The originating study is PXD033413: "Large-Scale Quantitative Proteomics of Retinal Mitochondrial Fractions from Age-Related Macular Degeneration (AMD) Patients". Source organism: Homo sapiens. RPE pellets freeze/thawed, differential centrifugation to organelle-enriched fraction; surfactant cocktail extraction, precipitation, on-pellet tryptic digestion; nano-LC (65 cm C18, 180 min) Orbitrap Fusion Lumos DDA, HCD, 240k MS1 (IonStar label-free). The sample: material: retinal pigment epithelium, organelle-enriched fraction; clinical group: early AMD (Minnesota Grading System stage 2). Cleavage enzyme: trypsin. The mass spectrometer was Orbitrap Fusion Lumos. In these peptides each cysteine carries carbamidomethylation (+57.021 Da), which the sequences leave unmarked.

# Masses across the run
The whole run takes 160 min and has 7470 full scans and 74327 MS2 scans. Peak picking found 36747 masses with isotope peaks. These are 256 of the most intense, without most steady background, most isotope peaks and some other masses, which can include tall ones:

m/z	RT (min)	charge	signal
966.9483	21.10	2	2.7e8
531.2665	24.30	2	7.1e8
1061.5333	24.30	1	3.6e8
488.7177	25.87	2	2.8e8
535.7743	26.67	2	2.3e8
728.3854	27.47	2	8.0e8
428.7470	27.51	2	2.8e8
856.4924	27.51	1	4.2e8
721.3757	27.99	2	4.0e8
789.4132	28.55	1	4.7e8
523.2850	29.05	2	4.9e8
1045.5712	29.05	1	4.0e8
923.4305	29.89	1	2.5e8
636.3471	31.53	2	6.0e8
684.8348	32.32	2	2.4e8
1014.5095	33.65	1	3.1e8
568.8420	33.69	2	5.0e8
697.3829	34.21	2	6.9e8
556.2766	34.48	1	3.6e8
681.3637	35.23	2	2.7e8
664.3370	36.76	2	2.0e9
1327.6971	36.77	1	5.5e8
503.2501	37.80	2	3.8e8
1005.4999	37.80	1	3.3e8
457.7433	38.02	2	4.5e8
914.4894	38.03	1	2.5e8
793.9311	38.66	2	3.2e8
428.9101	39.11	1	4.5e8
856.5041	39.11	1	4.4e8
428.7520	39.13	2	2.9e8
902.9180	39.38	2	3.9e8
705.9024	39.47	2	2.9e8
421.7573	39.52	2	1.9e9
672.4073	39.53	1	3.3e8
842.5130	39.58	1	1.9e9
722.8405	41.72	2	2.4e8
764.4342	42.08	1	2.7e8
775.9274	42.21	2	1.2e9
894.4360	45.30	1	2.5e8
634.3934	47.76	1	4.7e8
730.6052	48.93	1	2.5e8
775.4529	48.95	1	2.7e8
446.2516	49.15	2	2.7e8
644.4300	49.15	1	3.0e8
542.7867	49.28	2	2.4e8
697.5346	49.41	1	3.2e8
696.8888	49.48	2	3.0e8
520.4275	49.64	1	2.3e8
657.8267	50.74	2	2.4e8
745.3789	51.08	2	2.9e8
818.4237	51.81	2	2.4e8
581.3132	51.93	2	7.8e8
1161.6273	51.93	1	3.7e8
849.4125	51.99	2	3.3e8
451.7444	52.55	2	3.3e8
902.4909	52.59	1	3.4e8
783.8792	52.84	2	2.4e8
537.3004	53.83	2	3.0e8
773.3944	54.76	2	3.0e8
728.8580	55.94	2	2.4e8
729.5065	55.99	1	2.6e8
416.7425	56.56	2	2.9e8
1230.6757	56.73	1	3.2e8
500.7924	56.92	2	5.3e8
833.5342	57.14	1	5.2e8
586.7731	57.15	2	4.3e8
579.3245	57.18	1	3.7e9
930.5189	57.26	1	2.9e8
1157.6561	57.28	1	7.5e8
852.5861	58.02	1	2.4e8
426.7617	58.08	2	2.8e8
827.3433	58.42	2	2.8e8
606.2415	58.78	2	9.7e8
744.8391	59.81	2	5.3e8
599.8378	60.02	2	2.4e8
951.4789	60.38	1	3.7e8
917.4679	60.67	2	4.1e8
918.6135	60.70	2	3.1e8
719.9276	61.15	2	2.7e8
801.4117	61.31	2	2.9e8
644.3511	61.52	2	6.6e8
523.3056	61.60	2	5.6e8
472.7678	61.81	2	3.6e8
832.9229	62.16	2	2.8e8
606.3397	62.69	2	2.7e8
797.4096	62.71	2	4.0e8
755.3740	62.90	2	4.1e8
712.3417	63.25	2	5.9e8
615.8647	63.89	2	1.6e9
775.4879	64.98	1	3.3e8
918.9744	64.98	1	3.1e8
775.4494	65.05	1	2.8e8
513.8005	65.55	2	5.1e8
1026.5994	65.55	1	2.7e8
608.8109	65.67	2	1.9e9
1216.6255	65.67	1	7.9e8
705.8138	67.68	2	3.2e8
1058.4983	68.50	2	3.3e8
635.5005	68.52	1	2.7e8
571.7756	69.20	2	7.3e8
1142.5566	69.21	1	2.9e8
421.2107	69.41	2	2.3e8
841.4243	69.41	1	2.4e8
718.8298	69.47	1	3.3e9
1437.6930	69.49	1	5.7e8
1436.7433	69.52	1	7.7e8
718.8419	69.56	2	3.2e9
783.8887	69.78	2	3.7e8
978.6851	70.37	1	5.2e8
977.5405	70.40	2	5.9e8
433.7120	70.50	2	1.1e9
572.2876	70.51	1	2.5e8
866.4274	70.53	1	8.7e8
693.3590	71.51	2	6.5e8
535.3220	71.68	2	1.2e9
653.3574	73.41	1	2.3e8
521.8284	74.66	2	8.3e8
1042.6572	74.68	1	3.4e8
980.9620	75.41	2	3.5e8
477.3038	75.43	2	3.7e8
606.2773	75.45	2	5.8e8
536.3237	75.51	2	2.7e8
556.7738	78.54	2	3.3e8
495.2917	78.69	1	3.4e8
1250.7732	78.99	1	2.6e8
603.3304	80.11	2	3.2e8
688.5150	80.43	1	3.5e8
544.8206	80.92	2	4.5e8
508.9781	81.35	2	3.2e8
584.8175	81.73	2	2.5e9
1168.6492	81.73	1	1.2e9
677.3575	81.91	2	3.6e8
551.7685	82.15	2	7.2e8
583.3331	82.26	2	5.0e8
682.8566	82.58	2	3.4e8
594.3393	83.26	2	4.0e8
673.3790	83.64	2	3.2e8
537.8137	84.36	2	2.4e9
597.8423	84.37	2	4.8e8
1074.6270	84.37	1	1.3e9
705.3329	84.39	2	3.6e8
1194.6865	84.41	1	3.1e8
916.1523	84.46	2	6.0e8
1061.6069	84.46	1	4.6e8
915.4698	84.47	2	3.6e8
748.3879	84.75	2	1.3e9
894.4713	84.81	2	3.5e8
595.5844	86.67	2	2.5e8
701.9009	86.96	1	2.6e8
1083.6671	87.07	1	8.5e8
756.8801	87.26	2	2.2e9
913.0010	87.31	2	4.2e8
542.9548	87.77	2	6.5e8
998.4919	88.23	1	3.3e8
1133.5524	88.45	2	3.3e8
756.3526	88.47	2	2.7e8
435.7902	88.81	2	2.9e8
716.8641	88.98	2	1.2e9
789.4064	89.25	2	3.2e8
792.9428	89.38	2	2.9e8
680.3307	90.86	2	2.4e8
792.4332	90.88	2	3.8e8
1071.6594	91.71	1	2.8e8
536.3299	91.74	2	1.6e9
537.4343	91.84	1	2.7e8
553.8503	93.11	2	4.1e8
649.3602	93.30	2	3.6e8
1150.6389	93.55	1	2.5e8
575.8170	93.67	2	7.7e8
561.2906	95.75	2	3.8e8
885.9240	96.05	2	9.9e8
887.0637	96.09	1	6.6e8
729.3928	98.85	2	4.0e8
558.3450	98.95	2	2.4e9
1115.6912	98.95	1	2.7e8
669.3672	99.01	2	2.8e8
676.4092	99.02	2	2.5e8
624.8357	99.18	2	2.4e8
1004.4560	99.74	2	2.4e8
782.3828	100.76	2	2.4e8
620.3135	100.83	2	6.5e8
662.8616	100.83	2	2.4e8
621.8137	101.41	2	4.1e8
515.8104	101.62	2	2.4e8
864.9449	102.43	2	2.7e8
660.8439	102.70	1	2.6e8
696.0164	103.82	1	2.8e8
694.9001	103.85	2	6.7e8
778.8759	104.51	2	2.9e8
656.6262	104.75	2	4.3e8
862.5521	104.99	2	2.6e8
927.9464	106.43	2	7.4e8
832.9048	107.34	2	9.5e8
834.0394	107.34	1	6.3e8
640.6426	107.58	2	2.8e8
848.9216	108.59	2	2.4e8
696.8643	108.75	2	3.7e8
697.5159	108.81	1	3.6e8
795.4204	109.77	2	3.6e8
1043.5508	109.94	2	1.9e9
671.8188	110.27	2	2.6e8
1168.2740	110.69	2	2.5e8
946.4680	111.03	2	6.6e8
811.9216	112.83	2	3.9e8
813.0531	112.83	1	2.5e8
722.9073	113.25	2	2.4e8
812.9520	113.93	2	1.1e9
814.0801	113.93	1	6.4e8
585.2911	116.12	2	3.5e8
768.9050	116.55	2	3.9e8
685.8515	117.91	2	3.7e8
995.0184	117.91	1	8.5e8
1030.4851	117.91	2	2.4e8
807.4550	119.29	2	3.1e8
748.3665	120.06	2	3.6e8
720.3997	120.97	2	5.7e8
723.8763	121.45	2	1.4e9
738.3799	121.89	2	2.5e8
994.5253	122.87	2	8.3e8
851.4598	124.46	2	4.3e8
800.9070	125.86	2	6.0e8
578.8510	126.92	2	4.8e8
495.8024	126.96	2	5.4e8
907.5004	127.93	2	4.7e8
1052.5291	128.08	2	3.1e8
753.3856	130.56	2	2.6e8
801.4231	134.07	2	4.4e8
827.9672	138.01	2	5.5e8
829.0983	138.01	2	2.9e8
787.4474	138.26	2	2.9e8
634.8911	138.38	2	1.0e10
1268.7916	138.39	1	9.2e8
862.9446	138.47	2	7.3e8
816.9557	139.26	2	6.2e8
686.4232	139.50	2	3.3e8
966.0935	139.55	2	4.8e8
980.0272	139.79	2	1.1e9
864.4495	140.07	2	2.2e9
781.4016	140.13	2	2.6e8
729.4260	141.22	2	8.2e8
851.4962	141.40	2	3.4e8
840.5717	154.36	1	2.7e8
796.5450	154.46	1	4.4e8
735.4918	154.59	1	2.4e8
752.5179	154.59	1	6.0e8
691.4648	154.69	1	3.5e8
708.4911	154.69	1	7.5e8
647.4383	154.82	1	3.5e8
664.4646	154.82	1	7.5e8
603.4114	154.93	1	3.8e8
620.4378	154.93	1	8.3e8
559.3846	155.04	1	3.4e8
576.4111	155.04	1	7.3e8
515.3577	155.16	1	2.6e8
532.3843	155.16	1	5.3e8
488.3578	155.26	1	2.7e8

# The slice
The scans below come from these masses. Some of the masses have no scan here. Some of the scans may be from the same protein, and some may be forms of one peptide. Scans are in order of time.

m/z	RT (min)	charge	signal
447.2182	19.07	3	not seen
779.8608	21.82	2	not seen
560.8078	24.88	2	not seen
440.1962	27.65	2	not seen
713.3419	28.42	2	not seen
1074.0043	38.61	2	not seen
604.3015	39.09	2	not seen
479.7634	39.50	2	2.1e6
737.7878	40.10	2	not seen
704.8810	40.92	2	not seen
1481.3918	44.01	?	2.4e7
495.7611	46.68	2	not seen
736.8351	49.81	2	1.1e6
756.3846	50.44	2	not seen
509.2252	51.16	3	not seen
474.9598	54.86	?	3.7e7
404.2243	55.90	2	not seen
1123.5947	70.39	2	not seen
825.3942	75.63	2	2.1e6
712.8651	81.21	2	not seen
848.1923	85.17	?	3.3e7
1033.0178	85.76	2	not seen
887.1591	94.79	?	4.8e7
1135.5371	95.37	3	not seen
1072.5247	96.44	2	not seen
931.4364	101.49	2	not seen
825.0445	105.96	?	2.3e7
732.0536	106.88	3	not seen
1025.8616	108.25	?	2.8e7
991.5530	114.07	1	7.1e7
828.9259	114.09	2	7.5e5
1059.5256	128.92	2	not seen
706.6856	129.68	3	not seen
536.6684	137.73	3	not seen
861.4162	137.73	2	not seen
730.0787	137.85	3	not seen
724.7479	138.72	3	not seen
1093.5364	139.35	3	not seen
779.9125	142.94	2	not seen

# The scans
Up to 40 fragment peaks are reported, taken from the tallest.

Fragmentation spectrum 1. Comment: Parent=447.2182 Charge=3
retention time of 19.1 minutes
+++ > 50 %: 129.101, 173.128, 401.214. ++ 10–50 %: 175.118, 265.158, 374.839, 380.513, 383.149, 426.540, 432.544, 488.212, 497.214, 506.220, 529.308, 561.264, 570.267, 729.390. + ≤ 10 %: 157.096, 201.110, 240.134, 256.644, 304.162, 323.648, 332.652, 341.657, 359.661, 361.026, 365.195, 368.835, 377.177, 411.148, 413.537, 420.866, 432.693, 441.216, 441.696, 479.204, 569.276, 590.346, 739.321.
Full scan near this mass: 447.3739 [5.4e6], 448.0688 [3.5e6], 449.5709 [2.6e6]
Ranked matches:
1. TVKEEAEKPER with an aluminium ion in place of three protons (+23.958 Da) (unlocalised) (0.90)
From: Glucosidase 2 subunit beta (PRKCSH, P14314)
Labelled peaks: {"173.128": "a2", "175.118": "y1", "201.110": "y3^2", "256.644": "y4-NH3^2", "265.158": "y4^2", "304.162": "y2", "332.652": "y5-H2O^2", "341.657": "y5^2", "377.177": "y6^2", "380.513": "y9^3", "401.214": "y3", "413.537": "y10^3", "432.693": "y7-H2O^2", "441.216": "parent-H2O^3", "441.696": "y7^2", "497.214": "y8-H2O^2", "506.220": "y8^2", "529.308": "y4", "561.264": "y9-H2O^2", "570.267": "y9^2"}

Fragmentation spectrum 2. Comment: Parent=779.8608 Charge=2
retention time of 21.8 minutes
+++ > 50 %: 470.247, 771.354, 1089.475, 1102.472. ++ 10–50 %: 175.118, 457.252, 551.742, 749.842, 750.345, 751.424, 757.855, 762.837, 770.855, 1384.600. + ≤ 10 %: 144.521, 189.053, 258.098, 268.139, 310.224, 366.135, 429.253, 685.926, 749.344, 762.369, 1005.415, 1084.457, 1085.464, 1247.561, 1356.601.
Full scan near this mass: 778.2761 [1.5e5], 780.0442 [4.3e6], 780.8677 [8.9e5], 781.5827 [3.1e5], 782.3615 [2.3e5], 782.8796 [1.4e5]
Ranked matches:
1. ATQRPPYCDGTHR (0.90)
From: CDGSH iron-sulfur domain-containing protein 3, mitochondrial (CISD3, P0C7P0)
Labelled peaks: {"175.118": "y1", "429.253": "a4", "457.252": "b4", "470.247": "y4", "551.742": "y9^2", "770.855": "parent-H2O^2", "771.354": "parent-NH3^2", "1005.415": "y8", "1084.457": "y9-H2O", "1085.464": "y9-NH3", "1089.475": "b9", "1102.472": "y9", "1247.561": "b11", "1356.601": "a12", "1384.600": "b12"}

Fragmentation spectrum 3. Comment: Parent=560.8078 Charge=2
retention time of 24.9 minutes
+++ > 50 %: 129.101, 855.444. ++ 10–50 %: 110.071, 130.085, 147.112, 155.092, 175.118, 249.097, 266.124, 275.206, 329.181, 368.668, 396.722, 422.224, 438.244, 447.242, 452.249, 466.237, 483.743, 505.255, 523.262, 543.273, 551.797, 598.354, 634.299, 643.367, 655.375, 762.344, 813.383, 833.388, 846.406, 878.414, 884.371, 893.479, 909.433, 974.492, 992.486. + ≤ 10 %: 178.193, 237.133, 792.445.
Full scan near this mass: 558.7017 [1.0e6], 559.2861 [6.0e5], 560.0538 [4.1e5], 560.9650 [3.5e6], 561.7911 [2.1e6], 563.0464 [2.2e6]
Ranked matches:
1. GGITHGPPEKK (0.99)
From: Very long-chain specific acyl-CoA dehydrogenase, mitochondrial (ACADVL, P49748)
Labelled peaks: {"110.071": "imm H", "129.101": "y1-H2O", "130.085": "y1-NH3", "147.112": "y1", "275.206": "y2", "329.181": "b4", "396.722": "y7^2", "438.244": "y8-H2O^2", "447.242": "y8^2", "452.249": "int. PPEK", "466.237": "b5", "505.255": "b6-H2O", "523.262": "b6", "551.797": "parent-H2O^2", "598.354": "y5", "655.375": "y6", "846.406": "b9", "893.479": "y8", "974.492": "b10"}

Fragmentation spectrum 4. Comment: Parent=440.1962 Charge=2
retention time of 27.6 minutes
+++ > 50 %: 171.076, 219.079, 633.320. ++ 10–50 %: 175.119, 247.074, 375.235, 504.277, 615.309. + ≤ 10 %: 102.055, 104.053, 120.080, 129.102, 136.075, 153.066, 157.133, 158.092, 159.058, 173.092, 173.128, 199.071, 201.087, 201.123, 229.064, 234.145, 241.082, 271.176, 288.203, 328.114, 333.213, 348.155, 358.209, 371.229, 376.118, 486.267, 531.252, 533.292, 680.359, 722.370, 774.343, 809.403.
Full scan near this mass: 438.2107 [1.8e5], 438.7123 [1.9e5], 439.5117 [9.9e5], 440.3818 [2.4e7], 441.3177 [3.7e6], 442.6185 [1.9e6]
Ranked matches:
1. DMEESIR (0.99)
From: Glucosidase 2 subunit beta (PRKCSH, P14314)
Labelled peaks: {"102.055": "imm E", "104.053": "imm M", "158.092": "y1-NH3", "173.128": "int. SI-CO", "175.119": "y1", "201.123": "int. SI", "219.079": "a2", "229.064": "b2-H2O", "247.074": "b2", "271.176": "y2-NH3", "288.203": "y2", "358.209": "y3-NH3", "375.235": "y3", "376.118": "b3", "486.267": "y4-H2O", "504.277": "y4", "615.309": "y5-H2O", "633.320": "y5"}

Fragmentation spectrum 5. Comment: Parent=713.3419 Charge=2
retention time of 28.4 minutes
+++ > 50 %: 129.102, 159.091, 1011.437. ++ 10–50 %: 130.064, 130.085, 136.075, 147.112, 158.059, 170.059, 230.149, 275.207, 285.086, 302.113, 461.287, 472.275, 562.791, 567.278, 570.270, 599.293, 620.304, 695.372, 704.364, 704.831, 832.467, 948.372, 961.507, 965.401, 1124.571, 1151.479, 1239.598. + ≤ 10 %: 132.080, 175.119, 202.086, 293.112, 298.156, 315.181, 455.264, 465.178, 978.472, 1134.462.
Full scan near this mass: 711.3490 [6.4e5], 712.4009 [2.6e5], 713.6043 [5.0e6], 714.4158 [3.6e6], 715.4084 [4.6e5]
Ranked matches:
1. WDYEKNEWKK (0.99)
From: Cytochrome c oxidase subunit 4 isoform 1, mitochondrial (COX4I1, P13073)
Labelled peaks: {"129.102": "y1-H2O", "130.085": "y1-NH3", "136.075": "imm Y", "147.112": "y1", "159.091": "imm W", "275.207": "y2", "293.112": "int. YE", "302.113": "b2", "315.181": "int. WK", "461.287": "y3", "465.178": "b3", "562.791": "y8^2", "620.304": "y9^2", "704.364": "y5", "704.831": "parent-NH3^2", "832.467": "y6", "948.372": "b7-NH3", "961.507": "y7", "965.401": "b7", "1124.571": "y8", "1134.462": "b8-NH3", "1151.479": "b8", "1239.598": "y9"}

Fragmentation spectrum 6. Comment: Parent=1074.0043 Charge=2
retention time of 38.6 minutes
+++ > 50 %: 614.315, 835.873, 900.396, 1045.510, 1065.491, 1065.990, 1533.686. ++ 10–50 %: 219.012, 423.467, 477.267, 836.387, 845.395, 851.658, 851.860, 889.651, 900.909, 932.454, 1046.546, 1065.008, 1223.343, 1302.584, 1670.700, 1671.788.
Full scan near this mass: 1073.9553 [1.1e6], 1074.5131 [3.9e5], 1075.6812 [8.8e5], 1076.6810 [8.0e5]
Ranked matches:
1. MRECELLLQECAHQTTK (0.90)
From: SEC14-like protein 2 (SEC14L2, O76054)
Labelled peaks: {"477.267": "y4", "614.315": "y5", "835.873": "b13^2", "845.395": "y7", "1045.510": "b8", "1065.008": "parent-H2O^2", "1065.491": "parent-NH3^2", "1065.990": "parent-NH3^2 iso1", "1533.686": "b12"}

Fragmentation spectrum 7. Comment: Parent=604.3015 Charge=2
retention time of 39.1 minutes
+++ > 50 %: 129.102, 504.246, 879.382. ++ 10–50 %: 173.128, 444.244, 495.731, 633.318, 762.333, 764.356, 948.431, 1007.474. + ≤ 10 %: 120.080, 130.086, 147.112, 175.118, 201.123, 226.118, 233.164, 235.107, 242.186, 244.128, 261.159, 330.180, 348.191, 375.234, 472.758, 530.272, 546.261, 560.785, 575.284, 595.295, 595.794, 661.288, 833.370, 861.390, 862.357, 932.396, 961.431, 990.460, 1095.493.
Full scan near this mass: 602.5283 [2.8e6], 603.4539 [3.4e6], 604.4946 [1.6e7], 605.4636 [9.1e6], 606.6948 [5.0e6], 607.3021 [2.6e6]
Relative to scan 4, the neutral mass is about 328.21 Da heavier. The peaks in common include scan 4's y1, y3 and y5. Moved by the same mass: that scan's b2 to 575.284 (b5 here).
Ranked matches:
1. SLKDMEESIR (0.99)
From: Glucosidase 2 subunit beta (PRKCSH, P14314)
Labelled peaks: {"173.128": "a2", "175.118": "y1", "201.123": "b2", "242.186": "int. LK", "244.128": "int. KD", "375.234": "y3", "444.244": "b4", "495.731": "y8-NH3^2", "504.246": "y8^2", "560.785": "y9^2", "575.284": "b5", "595.295": "parent-H2O^2", "595.794": "parent-H2O^2 iso1", "633.318": "y5", "764.356": "y6", "833.370": "b7", "862.357": "y7-NH3", "879.382": "y7", "990.460": "y8-NH3", "1007.474": "y8"}

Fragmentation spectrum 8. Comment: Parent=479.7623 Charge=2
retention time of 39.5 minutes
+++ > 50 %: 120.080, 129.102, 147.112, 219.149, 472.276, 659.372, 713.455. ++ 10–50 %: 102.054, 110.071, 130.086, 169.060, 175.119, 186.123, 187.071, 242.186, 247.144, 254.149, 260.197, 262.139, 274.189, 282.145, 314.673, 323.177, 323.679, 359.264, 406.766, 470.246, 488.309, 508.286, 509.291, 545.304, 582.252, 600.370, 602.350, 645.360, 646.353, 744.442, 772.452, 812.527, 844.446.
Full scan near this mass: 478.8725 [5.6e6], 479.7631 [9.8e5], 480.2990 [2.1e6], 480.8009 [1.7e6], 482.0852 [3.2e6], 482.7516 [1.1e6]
Ranked matches:
1. EGLGNEVLK (0.99)
From: NBAS subunit of NRZ tethering complex (NBAS, A2RRP1)
Labelled peaks: {"102.054": "a1", "129.102": "y1-H2O", "130.086": "y1-NH3", "147.112": "y1", "169.060": "b2-H2O", "187.071": "b2", "242.186": "y2-H2O", "260.197": "y2", "282.145": "b3-H2O", "359.264": "y3", "488.309": "y4", "582.252": "b6-H2O", "602.350": "y5", "659.372": "y6", "772.452": "y7"}
Another precursor seems to contribute: FVIKPIDK (2+, m/z 480.30): b2 247.144, y2 262.139, y4 472.276, y5 600.370, y6 713.455, y7 812.527

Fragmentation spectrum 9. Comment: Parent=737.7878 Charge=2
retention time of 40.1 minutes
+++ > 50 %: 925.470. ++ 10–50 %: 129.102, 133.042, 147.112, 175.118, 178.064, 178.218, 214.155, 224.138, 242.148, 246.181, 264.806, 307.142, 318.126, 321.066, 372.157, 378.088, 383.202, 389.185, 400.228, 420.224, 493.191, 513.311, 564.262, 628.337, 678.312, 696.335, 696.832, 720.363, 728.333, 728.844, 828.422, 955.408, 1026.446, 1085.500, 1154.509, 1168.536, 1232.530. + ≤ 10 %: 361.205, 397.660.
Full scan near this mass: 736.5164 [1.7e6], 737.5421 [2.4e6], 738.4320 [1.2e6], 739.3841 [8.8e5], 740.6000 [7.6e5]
Ranked matches:
1. CCGAANYTDWEK (0.99)
From: CD63 antigen (CD63, P08962)
Labelled peaks: {"129.102": "y1-H2O", "133.042": "a1", "147.112": "y1", "321.066": "b2", "378.088": "b3", "678.312": "y5", "955.408": "y7", "1026.446": "y8", "1154.509": "y10"}
Another precursor seems to contribute: QLM[Oxidation]CPAEDLPQR (2+, m/z 737.34): y1 175.118, b2 242.148, b3 389.185, y3 400.228, y4 513.311, y5 628.337, y7 828.422, y8 925.470, y9 1085.500, y10 1232.530

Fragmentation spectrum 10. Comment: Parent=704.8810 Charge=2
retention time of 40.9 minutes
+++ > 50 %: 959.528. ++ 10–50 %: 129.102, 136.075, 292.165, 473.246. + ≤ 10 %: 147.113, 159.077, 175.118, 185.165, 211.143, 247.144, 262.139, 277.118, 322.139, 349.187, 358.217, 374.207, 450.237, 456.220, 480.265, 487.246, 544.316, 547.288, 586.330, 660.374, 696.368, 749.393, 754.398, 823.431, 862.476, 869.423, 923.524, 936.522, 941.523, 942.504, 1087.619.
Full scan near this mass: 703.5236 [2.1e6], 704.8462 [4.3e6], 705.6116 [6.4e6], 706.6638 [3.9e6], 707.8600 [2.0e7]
Ranked matches:
1. TGYKPLYIPSNR (0.99)
From: Glucosidase 2 subunit beta (PRKCSH, P14314)
Labelled peaks: {"136.075": "imm Y", "159.077": "b2", "175.118": "y1", "211.143": "int. PL", "292.165": "int. YK", "322.139": "b3", "349.187": "int. GYK", "374.207": "int. PLY", "450.237": "b4", "456.220": "y4-NH3", "473.246": "y4", "480.265": "y8^2", "544.316": "y9^2", "547.288": "b5", "586.330": "y5", "660.374": "b6", "696.368": "parent-NH3^2", "749.393": "y6", "823.431": "b7", "862.476": "y7", "936.522": "b8", "941.523": "y8-H2O", "942.504": "y8-NH3", "959.528": "y8", "1087.619": "y9"}

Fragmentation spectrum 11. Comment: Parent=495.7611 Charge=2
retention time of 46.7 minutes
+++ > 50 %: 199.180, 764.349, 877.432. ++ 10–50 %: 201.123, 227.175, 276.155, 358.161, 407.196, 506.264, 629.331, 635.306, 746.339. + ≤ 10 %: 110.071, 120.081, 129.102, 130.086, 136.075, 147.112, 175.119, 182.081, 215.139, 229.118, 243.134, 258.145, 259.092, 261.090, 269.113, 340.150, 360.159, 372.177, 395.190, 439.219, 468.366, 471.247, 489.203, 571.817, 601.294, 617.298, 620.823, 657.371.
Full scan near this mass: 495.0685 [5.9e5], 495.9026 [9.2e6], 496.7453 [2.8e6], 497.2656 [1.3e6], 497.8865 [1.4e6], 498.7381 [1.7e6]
Ranked matches:
1. ILEEVMEK (0.99)
From: Endoplasmic reticulum junction formation protein lunapark (LNPK, Q9C0E8)
Labelled peaks: {"129.102": "y1-H2O", "130.086": "y1-NH3", "147.112": "y1", "199.180": "a2", "201.123": "int. EV-CO", "215.139": "int. LE-CO", "227.175": "b2", "229.118": "int. EV", "243.134": "int. LE", "258.145": "y2-H2O", "259.092": "int. EE", "261.090": "int. ME", "276.155": "y2", "340.150": "int. EEV-H2O", "358.161": "int. EEV", "360.159": "int. EVM", "372.177": "int. LEE", "407.196": "y3", "439.219": "y7^2", "471.247": "int. LEEV", "489.203": "int. EEVM", "506.264": "y4", "617.298": "y5-H2O", "635.306": "y5", "746.339": "y6-H2O", "764.349": "y6", "877.432": "y7"}

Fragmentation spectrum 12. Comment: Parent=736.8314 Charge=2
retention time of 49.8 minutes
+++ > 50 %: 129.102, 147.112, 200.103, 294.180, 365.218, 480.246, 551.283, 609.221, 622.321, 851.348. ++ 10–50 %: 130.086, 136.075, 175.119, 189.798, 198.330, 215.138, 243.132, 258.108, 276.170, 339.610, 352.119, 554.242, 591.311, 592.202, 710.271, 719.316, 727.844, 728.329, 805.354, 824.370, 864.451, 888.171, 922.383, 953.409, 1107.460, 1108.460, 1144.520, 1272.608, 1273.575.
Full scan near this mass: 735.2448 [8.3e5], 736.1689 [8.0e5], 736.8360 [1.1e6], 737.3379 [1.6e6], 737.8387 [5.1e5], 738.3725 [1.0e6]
Ranked matches:
1. AQQEQELAADAFK and an aluminium ion in place of three protons (+23.958 Da), position not fixed by the fragments (0.90)
From: Glucosidase 2 subunit beta (PRKCSH, P14314)
Labelled peaks: {"129.102": "y1-H2O", "130.086": "y1-NH3", "147.112": "y1", "200.103": "b2", "215.138": "int. EL-CO", "243.132": "int. EL", "258.108": "int. QE", "276.170": "y2-H2O", "294.180": "y2", "365.218": "y3", "480.246": "y4", "551.283": "y5", "609.221": "b5", "622.321": "y6", "728.329": "parent-NH3^2", "851.348": "b7", "864.451": "y8", "922.383": "b8", "1108.460": "b10", "1273.575": "y11"}

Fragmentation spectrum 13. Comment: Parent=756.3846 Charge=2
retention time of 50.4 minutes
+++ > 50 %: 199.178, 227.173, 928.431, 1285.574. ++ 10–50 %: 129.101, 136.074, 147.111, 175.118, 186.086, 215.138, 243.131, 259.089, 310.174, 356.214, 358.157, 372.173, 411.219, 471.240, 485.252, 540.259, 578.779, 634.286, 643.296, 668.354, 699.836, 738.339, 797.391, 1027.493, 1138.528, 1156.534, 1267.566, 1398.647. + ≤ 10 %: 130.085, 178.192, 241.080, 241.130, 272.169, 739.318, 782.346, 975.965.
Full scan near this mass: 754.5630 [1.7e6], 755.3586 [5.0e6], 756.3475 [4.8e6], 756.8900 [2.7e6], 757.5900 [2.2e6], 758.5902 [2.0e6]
Relative to scan 11, the neutral mass is about 521.25 Da heavier. The peaks in common include that scan's b2 and y1. Moved by the same mass: scan 11's y2 to 797.391 (y6 here), y3 to 928.431 (y7 here), y4 to 1027.493 (y8 here), y5 to 1156.534 (y9 here), y6 to 1285.574 (y10 here).
Ranked matches:
1. ILEEVMEKETYK (0.99)
From: Endoplasmic reticulum junction formation protein lunapark (LNPK, Q9C0E8)
Labelled peaks: {"129.101": "y1-H2O", "130.085": "y1-NH3", "136.074": "imm Y", "147.111": "y1", "199.178": "a2", "215.138": "int. LE-CO", "227.173": "b2", "241.080": "int. EE-H2O", "243.131": "int. LE", "259.089": "int. EE", "310.174": "y2", "356.214": "b3", "358.157": "int. EEV", "372.173": "int. LEE", "411.219": "y3", "471.240": "int. LEEV", "485.252": "b4", "540.259": "y4", "578.779": "y9^2", "634.286": "y10-H2O^2", "643.296": "y10^2", "668.354": "y5", "699.836": "y11^2", "797.391": "y6", "928.431": "y7", "1027.493": "y8", "1138.528": "y9-H2O", "1156.534": "y9", "1267.566": "y10-H2O", "1285.574": "y10", "1398.647": "y11"}

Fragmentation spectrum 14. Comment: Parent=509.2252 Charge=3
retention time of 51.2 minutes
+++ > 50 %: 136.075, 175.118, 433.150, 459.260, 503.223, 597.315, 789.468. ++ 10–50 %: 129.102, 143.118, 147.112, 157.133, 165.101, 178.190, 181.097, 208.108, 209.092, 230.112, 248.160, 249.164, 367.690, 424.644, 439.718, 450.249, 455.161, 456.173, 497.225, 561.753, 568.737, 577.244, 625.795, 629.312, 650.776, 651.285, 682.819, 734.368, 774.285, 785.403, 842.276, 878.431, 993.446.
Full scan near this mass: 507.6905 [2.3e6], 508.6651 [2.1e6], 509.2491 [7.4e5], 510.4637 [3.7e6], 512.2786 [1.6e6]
Ranked matches:
1. QPFCDGSHFFQR (0.99)
From: CDGSH iron-sulfur domain-containing protein 3, mitochondrial (CISD3, P0C7P0)
Labelled peaks: {"175.118": "y1", "208.108": "b2-H2O", "209.092": "b2-NH3", "367.690": "y5^2", "439.718": "y7^2", "450.249": "y3", "456.173": "b8-H2O^2", "497.225": "y8^2", "503.223": "parent-H2O^3", "568.737": "y9-NH3^2", "577.244": "y9^2", "597.315": "y4", "650.776": "y10^2", "734.368": "y5", "774.285": "b7-H2O", "878.431": "y7", "993.446": "y8"}

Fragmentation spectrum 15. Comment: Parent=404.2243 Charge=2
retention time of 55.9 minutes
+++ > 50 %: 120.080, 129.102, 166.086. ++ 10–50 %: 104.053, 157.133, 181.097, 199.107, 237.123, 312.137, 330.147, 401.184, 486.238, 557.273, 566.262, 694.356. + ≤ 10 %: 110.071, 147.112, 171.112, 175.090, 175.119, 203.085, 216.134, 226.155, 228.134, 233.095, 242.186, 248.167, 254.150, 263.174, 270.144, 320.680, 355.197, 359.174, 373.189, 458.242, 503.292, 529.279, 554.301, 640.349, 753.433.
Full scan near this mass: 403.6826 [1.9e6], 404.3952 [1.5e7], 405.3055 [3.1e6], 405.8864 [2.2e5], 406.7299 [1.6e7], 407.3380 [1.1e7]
Ranked matches:
1. LKPTMAF (0.90)
From: Hydroxysteroid dehydrogenase-like protein 2 (HSDL2, Q6YN16)
Labelled peaks: {"104.053": "imm M", "120.080": "imm F", "166.086": "y1", "171.112": "int. PT-CO", "175.090": "int. MA-CO", "181.097": "int. PT-H2O", "199.107": "int. PT", "203.085": "int. MA", "226.155": "int. KP", "233.095": "int. TM", "237.123": "y2", "242.186": "b2", "312.137": "int. PTM-H2O", "330.147": "int. PTM", "401.184": "int. PTMA", "458.242": "int. KPTM", "554.301": "b5-NH3", "566.262": "y5", "694.356": "y6"}

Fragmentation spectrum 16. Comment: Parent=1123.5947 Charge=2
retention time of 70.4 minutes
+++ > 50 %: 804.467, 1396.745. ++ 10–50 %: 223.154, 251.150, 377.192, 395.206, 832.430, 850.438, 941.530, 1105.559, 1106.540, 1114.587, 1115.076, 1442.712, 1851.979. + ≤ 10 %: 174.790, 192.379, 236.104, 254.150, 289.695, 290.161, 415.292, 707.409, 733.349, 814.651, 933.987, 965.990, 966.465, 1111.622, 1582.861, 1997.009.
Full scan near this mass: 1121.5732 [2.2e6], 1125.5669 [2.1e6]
Ranked matches:
1. HLGSPATSVPGMGLHPPGPPLAR (0.90)
From: Endoplasmic reticulum junction formation protein lunapark (LNPK, Q9C0E8)
Labelled peaks: {"223.154": "a2", "251.150": "b2", "254.150": "int. VPG", "290.161": "b3-H2O", "377.192": "b4-H2O", "395.206": "b4", "707.409": "y7", "733.349": "b8-H2O", "804.467": "y8", "832.430": "b9-H2O", "850.438": "b9", "941.530": "y9", "1111.622": "y11", "1114.587": "parent-H2O^2", "1115.076": "parent-NH3^2", "1396.745": "y14", "1442.712": "b15", "1582.861": "y16", "1851.979": "y19"}

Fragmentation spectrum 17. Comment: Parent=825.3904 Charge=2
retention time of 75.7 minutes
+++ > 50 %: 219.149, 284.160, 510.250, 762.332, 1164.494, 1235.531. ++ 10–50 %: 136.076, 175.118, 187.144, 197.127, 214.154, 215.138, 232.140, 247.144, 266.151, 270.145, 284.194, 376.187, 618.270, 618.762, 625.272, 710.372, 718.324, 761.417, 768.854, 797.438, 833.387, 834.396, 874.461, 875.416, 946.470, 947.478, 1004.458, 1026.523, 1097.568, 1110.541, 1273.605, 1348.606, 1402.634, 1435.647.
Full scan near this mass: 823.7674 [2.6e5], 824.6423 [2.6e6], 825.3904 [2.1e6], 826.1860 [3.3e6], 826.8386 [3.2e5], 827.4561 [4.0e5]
Ranked matches:
1. ITSLACEIHDGMFR (0.99)
From: Membrane-bound glycerophospholipid O-acyltransferase 2 (MBOAT2, Q6ZWT7)
Labelled peaks: {"175.118": "y1", "187.144": "a2", "197.127": "b2-H2O", "215.138": "b2", "284.160": "b3-H2O", "510.250": "y4", "618.270": "y10^2", "625.272": "y5", "718.324": "y12^2", "762.332": "y6", "768.854": "y13^2", "875.416": "y7", "1004.458": "y8", "1164.494": "y9", "1235.531": "y10", "1348.606": "y11", "1435.647": "y12"}

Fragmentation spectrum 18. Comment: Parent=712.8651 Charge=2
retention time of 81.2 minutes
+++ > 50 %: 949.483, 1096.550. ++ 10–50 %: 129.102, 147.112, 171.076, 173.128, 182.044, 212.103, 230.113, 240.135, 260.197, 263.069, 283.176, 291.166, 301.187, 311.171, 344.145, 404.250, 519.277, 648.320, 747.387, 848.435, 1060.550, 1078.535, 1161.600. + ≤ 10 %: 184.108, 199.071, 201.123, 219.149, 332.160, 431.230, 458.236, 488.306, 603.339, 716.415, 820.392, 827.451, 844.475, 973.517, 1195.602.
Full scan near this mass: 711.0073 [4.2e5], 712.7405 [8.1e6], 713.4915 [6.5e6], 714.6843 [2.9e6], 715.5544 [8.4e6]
Ranked matches: no peptide assigned
Some peaks fit a peptide that may have been co-isolated: DM[Oxidation]TSEQLDDILK (2+, m/z 712.33): y1 147.112, y2 260.197, b2 263.069, y4 488.306, y5 603.339, y6 716.415, y7 844.475, y8 973.517, y9 1060.550, y10 1161.600

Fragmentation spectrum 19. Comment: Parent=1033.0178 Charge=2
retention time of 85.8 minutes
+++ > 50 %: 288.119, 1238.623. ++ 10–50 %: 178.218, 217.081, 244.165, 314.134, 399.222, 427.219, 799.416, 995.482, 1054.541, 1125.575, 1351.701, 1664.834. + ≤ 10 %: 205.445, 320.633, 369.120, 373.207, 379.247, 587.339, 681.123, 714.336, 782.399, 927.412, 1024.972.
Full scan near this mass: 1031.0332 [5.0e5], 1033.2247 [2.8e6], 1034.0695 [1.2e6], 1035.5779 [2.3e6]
Ranked matches:
1. SEALPTDLP[Oxidation]APSAPDLTEPK (0.90)
From: Glucosidase 2 subunit beta (PRKCSH, P14314)
Labelled peaks: {"217.081": "b2", "244.165": "y2", "288.119": "b3", "314.134": "int. PTD", "373.207": "y3", "427.219": "int. LPTD", "587.339": "y5", "714.336": "b7", "799.416": "y7", "1054.541": "y10", "1125.575": "y11", "1238.623": "y12", "1351.701": "y13", "1664.834": "y16"}

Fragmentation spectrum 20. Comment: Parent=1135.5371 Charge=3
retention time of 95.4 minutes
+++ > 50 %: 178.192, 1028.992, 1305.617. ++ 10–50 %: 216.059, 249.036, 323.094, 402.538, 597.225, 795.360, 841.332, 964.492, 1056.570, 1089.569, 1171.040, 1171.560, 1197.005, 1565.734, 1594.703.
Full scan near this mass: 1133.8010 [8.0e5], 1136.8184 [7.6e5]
Ranked matches:
1. ESDQHVVPTAPDTEADNCIVHELTGQSSVLR (0.60)
From: Piezo-type mechanosensitive ion channel component 1 (PIEZO1, Q92508), if the peptide is right
Labelled peaks: {"597.225": "b5", "795.360": "b7", "1089.569": "y10", "1171.040": "y21^2", "1305.617": "y24^2"}

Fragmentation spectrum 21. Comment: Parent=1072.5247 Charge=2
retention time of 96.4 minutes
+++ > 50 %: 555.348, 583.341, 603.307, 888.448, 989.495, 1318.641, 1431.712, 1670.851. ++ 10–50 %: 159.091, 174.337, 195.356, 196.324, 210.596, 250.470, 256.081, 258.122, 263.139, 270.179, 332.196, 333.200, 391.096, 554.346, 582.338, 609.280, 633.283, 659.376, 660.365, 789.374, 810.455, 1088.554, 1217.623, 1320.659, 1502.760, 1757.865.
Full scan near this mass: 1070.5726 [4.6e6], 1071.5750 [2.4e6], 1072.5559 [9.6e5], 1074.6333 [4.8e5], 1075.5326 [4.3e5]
Ranked matches:
1. WAESPAALTEVTVADTEPTR (0.99)
From: Piezo-type mechanosensitive ion channel component 1 (PIEZO1, Q92508)
Labelled peaks: {"159.091": "imm W", "258.122": "b2", "603.307": "y5", "789.374": "y7", "888.448": "y8", "989.495": "y9", "1088.554": "y10", "1318.641": "y12", "1431.712": "y13", "1502.760": "y14", "1670.851": "y16", "1757.865": "y17"}

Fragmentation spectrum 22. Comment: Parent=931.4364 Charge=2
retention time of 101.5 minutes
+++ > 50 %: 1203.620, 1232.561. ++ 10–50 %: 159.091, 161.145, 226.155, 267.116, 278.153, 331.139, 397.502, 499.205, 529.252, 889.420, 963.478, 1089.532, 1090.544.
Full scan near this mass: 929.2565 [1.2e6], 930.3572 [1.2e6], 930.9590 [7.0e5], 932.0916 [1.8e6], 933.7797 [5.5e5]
Ranked matches:
1. WGSWIGPDHDKFSAMK (0.85)
From: Glucosidase 2 subunit beta (PRKCSH, P14314)
Labelled peaks: {"159.091": "imm W", "278.153": "y2", "331.139": "b3", "499.205": "b4-H2O", "963.478": "y8", "1232.561": "y11"}

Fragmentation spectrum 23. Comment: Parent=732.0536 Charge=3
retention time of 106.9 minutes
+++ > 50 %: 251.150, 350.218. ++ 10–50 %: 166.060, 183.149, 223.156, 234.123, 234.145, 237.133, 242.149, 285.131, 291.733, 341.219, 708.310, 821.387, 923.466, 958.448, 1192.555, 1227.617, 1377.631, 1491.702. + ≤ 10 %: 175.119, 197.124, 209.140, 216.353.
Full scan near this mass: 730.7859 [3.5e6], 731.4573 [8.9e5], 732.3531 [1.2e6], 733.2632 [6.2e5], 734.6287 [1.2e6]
Ranked matches:
1. IHVLQILGQSFHLTEEDSK (0.90)
From: NBAS subunit of NRZ tethering complex (NBAS, A2RRP1)
Labelled peaks: {"209.140": "int. HV-CO", "223.156": "a2", "234.145": "y2", "237.133": "int. HV", "242.149": "int. LQ", "251.150": "b2", "341.219": "int. VLQ", "350.218": "b3", "708.310": "y6", "821.387": "y7", "958.448": "y8", "1192.555": "y10", "1377.631": "y12"}

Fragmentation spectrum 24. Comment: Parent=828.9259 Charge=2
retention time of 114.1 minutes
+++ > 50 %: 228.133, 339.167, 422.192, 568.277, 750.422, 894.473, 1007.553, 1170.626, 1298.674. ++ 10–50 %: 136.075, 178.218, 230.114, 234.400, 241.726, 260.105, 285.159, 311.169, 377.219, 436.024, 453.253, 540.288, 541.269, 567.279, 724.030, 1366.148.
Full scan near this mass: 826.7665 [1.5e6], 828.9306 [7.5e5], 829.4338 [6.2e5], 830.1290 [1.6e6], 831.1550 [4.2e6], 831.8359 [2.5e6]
Ranked matches:
1. AGVMGAYLGSPIYMVK (0.99)
From: Solute carrier family 25 member 35 (SLC25A35, Q3KQZ1)
Labelled peaks: {"136.075": "imm Y", "228.133": "b3", "260.105": "int. MGA", "377.219": "y3", "540.288": "y4", "750.422": "y6", "894.473": "y8", "1007.553": "y9", "1170.626": "y10", "1298.674": "y12"}

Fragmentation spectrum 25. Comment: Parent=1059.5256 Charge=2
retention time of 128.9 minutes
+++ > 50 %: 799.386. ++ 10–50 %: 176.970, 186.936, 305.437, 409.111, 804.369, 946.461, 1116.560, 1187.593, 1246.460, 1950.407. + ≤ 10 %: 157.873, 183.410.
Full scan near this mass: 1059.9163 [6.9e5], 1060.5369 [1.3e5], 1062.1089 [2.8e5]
Ranked matches:
1. TLMSAEANLAGLFPPNGMQR (0.60)
From: Lysosomal acid phosphatase (ACP2, P11117), if the peptide is right
Labelled peaks: {"799.386": "y7", "946.461": "y8", "1116.560": "y10", "1187.593": "y11"}

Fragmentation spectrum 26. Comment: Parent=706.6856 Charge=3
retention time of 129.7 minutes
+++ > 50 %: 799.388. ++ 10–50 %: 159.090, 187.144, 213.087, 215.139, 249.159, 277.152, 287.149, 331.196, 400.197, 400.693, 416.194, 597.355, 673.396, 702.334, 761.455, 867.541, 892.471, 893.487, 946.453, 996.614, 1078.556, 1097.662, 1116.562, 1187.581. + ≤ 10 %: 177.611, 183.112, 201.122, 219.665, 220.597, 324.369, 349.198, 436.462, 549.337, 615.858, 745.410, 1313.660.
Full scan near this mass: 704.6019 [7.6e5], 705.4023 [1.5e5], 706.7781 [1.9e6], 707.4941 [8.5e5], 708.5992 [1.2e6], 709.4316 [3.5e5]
Ranked matches:
1. TLMSAEANLAGLFPPNGMQR (0.90)
From: Lysosomal acid phosphatase (ACP2, P11117)
Labelled peaks: {"187.144": "a2", "215.139": "b2", "400.197": "y7^2", "702.334": "y6", "799.388": "y7", "946.453": "y8", "1116.562": "y10"}
Another precursor seems to contribute: QWTPLIILANSR (2+, m/z 706.41): b3 416.194, y6 673.396, y9 996.614, y10 1097.662

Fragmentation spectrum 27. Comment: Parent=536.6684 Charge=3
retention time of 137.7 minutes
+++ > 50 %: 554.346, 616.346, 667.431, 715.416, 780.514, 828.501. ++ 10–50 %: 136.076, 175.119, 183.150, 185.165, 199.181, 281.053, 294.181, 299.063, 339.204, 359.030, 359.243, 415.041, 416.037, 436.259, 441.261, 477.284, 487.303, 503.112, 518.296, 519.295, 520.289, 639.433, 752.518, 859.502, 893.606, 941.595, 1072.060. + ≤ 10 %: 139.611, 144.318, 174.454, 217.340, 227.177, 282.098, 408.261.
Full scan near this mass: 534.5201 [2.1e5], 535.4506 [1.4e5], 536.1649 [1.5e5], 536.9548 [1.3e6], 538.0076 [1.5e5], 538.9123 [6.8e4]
Ranked matches:
1. RGQVLILLVEQALR (0.99)
From: NBAS subunit of NRZ tethering complex (NBAS, A2RRP1)
Labelled peaks: {"175.119": "y1", "199.181": "int. LI-CO", "227.177": "int. LI", "359.243": "y3", "441.261": "b4", "487.303": "y4", "554.346": "b5", "616.346": "y5", "639.433": "a6", "667.431": "b6", "715.416": "y6", "752.518": "a7", "780.514": "b7", "828.501": "y7", "893.606": "b8"}

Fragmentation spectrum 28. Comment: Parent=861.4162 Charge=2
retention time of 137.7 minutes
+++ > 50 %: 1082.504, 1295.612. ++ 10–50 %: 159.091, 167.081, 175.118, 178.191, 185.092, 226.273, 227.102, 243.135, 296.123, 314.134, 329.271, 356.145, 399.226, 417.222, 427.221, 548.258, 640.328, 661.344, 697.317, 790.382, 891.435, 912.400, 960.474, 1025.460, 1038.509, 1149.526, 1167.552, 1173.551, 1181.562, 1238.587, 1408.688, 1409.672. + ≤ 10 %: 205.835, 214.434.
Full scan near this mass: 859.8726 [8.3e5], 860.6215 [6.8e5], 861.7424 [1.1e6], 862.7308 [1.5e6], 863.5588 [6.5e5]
Ranked matches:
1. PSELGGVGLCNTQYAR (0.99)
From: Very long-chain specific acyl-CoA dehydrogenase, mitochondrial (ACADVL, P49748)
Labelled peaks: {"167.081": "b2-H2O", "175.118": "y1", "185.092": "b2", "243.135": "int. EL", "296.123": "b3-H2O", "314.134": "b3", "427.221": "b4", "640.328": "b7", "912.400": "y7", "1082.504": "y9", "1167.552": "b12-H2O", "1181.562": "y10", "1238.587": "y11", "1295.612": "y12", "1408.688": "y13"}

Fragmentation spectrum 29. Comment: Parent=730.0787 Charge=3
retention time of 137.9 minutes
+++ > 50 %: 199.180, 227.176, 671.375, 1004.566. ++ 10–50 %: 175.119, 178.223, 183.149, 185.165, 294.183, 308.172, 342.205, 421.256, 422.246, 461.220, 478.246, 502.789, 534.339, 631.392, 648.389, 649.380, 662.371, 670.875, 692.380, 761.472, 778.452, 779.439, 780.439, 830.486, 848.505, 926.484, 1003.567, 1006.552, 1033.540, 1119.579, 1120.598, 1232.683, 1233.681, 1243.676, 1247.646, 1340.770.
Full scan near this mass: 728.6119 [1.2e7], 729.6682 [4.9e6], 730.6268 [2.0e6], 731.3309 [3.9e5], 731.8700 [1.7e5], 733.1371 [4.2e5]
Ranked matches:
1. VAHILNISPPLNLNPVW[Oxidation]FK (0.65)
2. VAHILNISPPLNLNP[Oxidation]VWFK (0.05)
Localization is not certain.
From: Hydroxysteroid dehydrogenase-like protein 2 (HSDL2, Q6YN16), if the peptide is right
Labelled peaks under the best match: {"294.183": "y2", "308.172": "b3", "421.256": "b4", "478.246": "y3-H2O", "534.339": "b5", "648.389": "b6", "662.371": "y11-NH3^2", "670.875": "y11^2", "671.375": "y11^2 iso1", "692.380": "y5", "761.472": "b7", "830.486": "b8-H2O", "848.505": "b8", "1033.540": "y8", "1243.676": "y10"}

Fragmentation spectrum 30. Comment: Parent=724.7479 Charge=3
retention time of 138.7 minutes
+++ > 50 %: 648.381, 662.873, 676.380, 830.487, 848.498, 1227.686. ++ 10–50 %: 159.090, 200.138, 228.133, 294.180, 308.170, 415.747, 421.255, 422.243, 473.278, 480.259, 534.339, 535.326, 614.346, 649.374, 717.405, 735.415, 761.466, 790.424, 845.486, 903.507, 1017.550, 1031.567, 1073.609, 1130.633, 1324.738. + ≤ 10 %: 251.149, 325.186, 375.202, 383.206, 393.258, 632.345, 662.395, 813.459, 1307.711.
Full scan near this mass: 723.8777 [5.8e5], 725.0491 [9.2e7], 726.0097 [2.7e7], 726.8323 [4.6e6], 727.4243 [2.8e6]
Ranked matches:
1. VAHILNISPPLNLNPVWFK (0.99)
From: Hydroxysteroid dehydrogenase-like protein 2 (HSDL2, Q6YN16)
Labelled peaks: {"159.090": "imm W", "200.138": "int. LN-CO", "228.133": "int. LN", "251.149": "int. HI", "294.180": "y2", "308.170": "b3", "325.186": "int. PLN", "383.206": "int. PVW", "393.258": "a4", "415.747": "b8-H2O^2", "421.255": "b4", "473.278": "b9^2", "480.259": "y3", "534.339": "b5", "535.326": "int. PPLNL", "614.346": "y10^2", "648.381": "b6", "662.873": "y11^2", "676.380": "y5", "761.466": "b7", "790.424": "y6", "830.487": "b8-H2O", "848.498": "b8", "903.507": "y7", "1017.550": "y8", "1130.633": "y9", "1227.686": "y10", "1307.711": "y11-NH3", "1324.738": "y11"}

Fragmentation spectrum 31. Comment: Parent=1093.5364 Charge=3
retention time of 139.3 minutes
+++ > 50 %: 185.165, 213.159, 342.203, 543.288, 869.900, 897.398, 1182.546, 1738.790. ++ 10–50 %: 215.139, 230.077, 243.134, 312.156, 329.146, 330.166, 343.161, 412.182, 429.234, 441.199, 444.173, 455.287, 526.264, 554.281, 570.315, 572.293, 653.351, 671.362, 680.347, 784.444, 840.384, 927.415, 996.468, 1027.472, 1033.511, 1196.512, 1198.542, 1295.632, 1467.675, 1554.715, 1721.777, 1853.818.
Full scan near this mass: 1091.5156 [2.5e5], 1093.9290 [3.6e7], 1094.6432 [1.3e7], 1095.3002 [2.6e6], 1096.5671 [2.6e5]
Ranked matches:
1. VLELDTLVDNLSIDPSSGDIWVGCHPNGQK (0.99)
From: Serum paraoxonase/arylesterase 2 (PON2, Q15165)
Labelled peaks: {"185.165": "a2", "213.159": "b2", "215.139": "int. TL", "230.077": "int. DN", "243.134": "int. LE", "312.156": "int. LDT-H2O", "329.146": "int. VDN", "330.166": "int. LDT", "342.203": "b3", "343.161": "int. DNL", "412.182": "y7-NH3^2", "429.234": "int. DTLV", "444.173": "int. PSSGD", "455.287": "b4", "526.264": "y5-NH3", "543.288": "y5", "570.315": "b5", "653.351": "b6-H2O", "671.362": "b6", "680.347": "y6", "784.444": "b7", "840.384": "y7", "869.900": "y16^2", "897.398": "y8", "927.415": "y17^2", "996.468": "y9", "1027.472": "y19^2", "1182.546": "y10", "1198.542": "y22^2", "1295.632": "y11", "1467.675": "y13", "1554.715": "y14", "1721.777": "y16-NH3", "1738.790": "y16", "1853.818": "y17"}

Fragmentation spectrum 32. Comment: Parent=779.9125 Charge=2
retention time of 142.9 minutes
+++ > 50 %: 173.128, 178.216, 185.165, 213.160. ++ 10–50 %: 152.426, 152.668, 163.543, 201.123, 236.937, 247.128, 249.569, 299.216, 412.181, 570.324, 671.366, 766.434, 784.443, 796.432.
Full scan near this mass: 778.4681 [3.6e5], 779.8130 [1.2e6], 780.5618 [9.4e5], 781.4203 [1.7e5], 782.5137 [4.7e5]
Against scan 31, this peptide measures about 1719.78 Da lighter. Recurring here: scan 31's b2, b6 and b7.
Ranked matches:
1. VLELDTLVDNLSID (0.90)
From: Serum paraoxonase/arylesterase 2 (PON2, Q15165)
Labelled peaks: {"173.128": "int. LS-CO", "185.165": "a2", "201.123": "int. LS", "213.160": "b2", "247.128": "y2", "671.366": "b6", "766.434": "b7-H2O", "784.443": "b7"}

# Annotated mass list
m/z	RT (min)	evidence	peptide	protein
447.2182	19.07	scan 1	TVKEEAEKPER + an aluminium ion in place of three protons (+23.958 Da) (site open)	PRKCSH
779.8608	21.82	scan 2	ATQRPPYCDGTHR	CISD3
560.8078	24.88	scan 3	GGITHGPPEKK	ACADVL
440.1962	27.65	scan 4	DMEESIR	PRKCSH
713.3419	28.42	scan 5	WDYEKNEWKK	COX4I1
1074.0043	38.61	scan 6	MRECELLLQECAHQTTK	SEC14L2
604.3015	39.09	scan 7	SLKDMEESIR	PRKCSH
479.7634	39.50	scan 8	EGLGNEVLK	NBAS
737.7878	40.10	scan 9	CCGAANYTDWEK	CD63
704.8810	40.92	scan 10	TGYKPLYIPSNR	PRKCSH
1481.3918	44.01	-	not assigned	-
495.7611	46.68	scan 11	ILEEVMEK	LNPK
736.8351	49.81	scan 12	AQQEQELAADAFK + an aluminium ion in place of three protons (+23.958 Da) (site open)	PRKCSH
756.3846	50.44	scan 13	ILEEVMEKETYK	LNPK
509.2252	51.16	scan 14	QPFCDGSHFFQR	CISD3
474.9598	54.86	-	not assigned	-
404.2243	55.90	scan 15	LKPTMAF	HSDL2
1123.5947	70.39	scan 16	HLGSPATSVPGMGLHPPGPPLAR	LNPK
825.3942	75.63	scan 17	ITSLACEIHDGMFR	MBOAT2
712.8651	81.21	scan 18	not assigned	-
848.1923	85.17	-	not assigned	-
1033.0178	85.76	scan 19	SEALPTDLP[Oxidation]APSAPDLTEPK	PRKCSH
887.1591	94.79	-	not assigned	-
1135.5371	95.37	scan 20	ESDQHVVPTAPDTEADNCIVHELTGQSSVLR (uncertain)	PIEZO1, if the peptide is right
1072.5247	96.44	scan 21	WAESPAALTEVTVADTEPTR	PIEZO1
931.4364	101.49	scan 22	WGSWIGPDHDKFSAMK	PRKCSH
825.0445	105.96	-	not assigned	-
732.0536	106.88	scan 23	IHVLQILGQSFHLTEEDSK	NBAS
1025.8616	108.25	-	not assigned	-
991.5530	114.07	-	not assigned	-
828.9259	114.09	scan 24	AGVMGAYLGSPIYMVK	SLC25A35
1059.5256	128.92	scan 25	TLMSAEANLAGLFPPNGMQR (uncertain)	ACP2, if the peptide is right
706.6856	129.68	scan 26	TLMSAEANLAGLFPPNGMQR	ACP2
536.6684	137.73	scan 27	RGQVLILLVEQALR	NBAS
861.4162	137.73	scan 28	PSELGGVGLCNTQYAR	ACADVL
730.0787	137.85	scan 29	VAHILNISPPLNLNPVW[Oxidation]FK (uncertain)	HSDL2, if the peptide is right
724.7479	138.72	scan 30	VAHILNISPPLNLNPVWFK	HSDL2
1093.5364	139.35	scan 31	VLELDTLVDNLSIDPSSGDIWVGCHPNGQK	PON2
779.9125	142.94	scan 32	VLELDTLVDNLSID	PON2

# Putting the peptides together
- Scans 1, 4, 7, 10, 12, 19 and 22: 7 peptides of Glucosidase 2 subunit beta (PRKCSH, P14314). These scans cover residues 80-91, 178-188, 207-219, 282-301, 383-392 and 449-464 of its 528 residues.
- Scans 2 and 14: 2 peptides of CDGSH iron-sulfur domain-containing protein 3, mitochondrial (CISD3, P0C7P0). These scans cover residues 68-79 and 102-114 of its 127 residues.
- Scans 3 and 28: 2 peptides of Very long-chain specific acyl-CoA dehydrogenase, mitochondrial (ACADVL, P49748). These scans cover residues 147-162 and 289-299 of its 655 residues.
- Scans 8, 23 and 27: 3 peptides of NBAS subunit of NRZ tethering complex (NBAS, A2RRP1). These scans cover residues 1280-1293, 2107-2125 and 2214-2222 of its 2371 residues.
- Scans 11, 13 and 16: 3 peptides of Endoplasmic reticulum junction formation protein lunapark (LNPK, Q9C0E8). These scans cover residues 119-130 and 224-246 of its 428 residues.
- Scans 15 and 30: 2 peptides of Hydroxysteroid dehydrogenase-like protein 2 (HSDL2, Q6YN16). These scans cover residues 145-163 and 384-390 of its 418 residues. Scan 29 may belong here too.
- Scans 31 and 32: 2 peptides of Serum paraoxonase/arylesterase 2 (PON2, Q15165). These scans cover residues 260-289 of its 354 residues.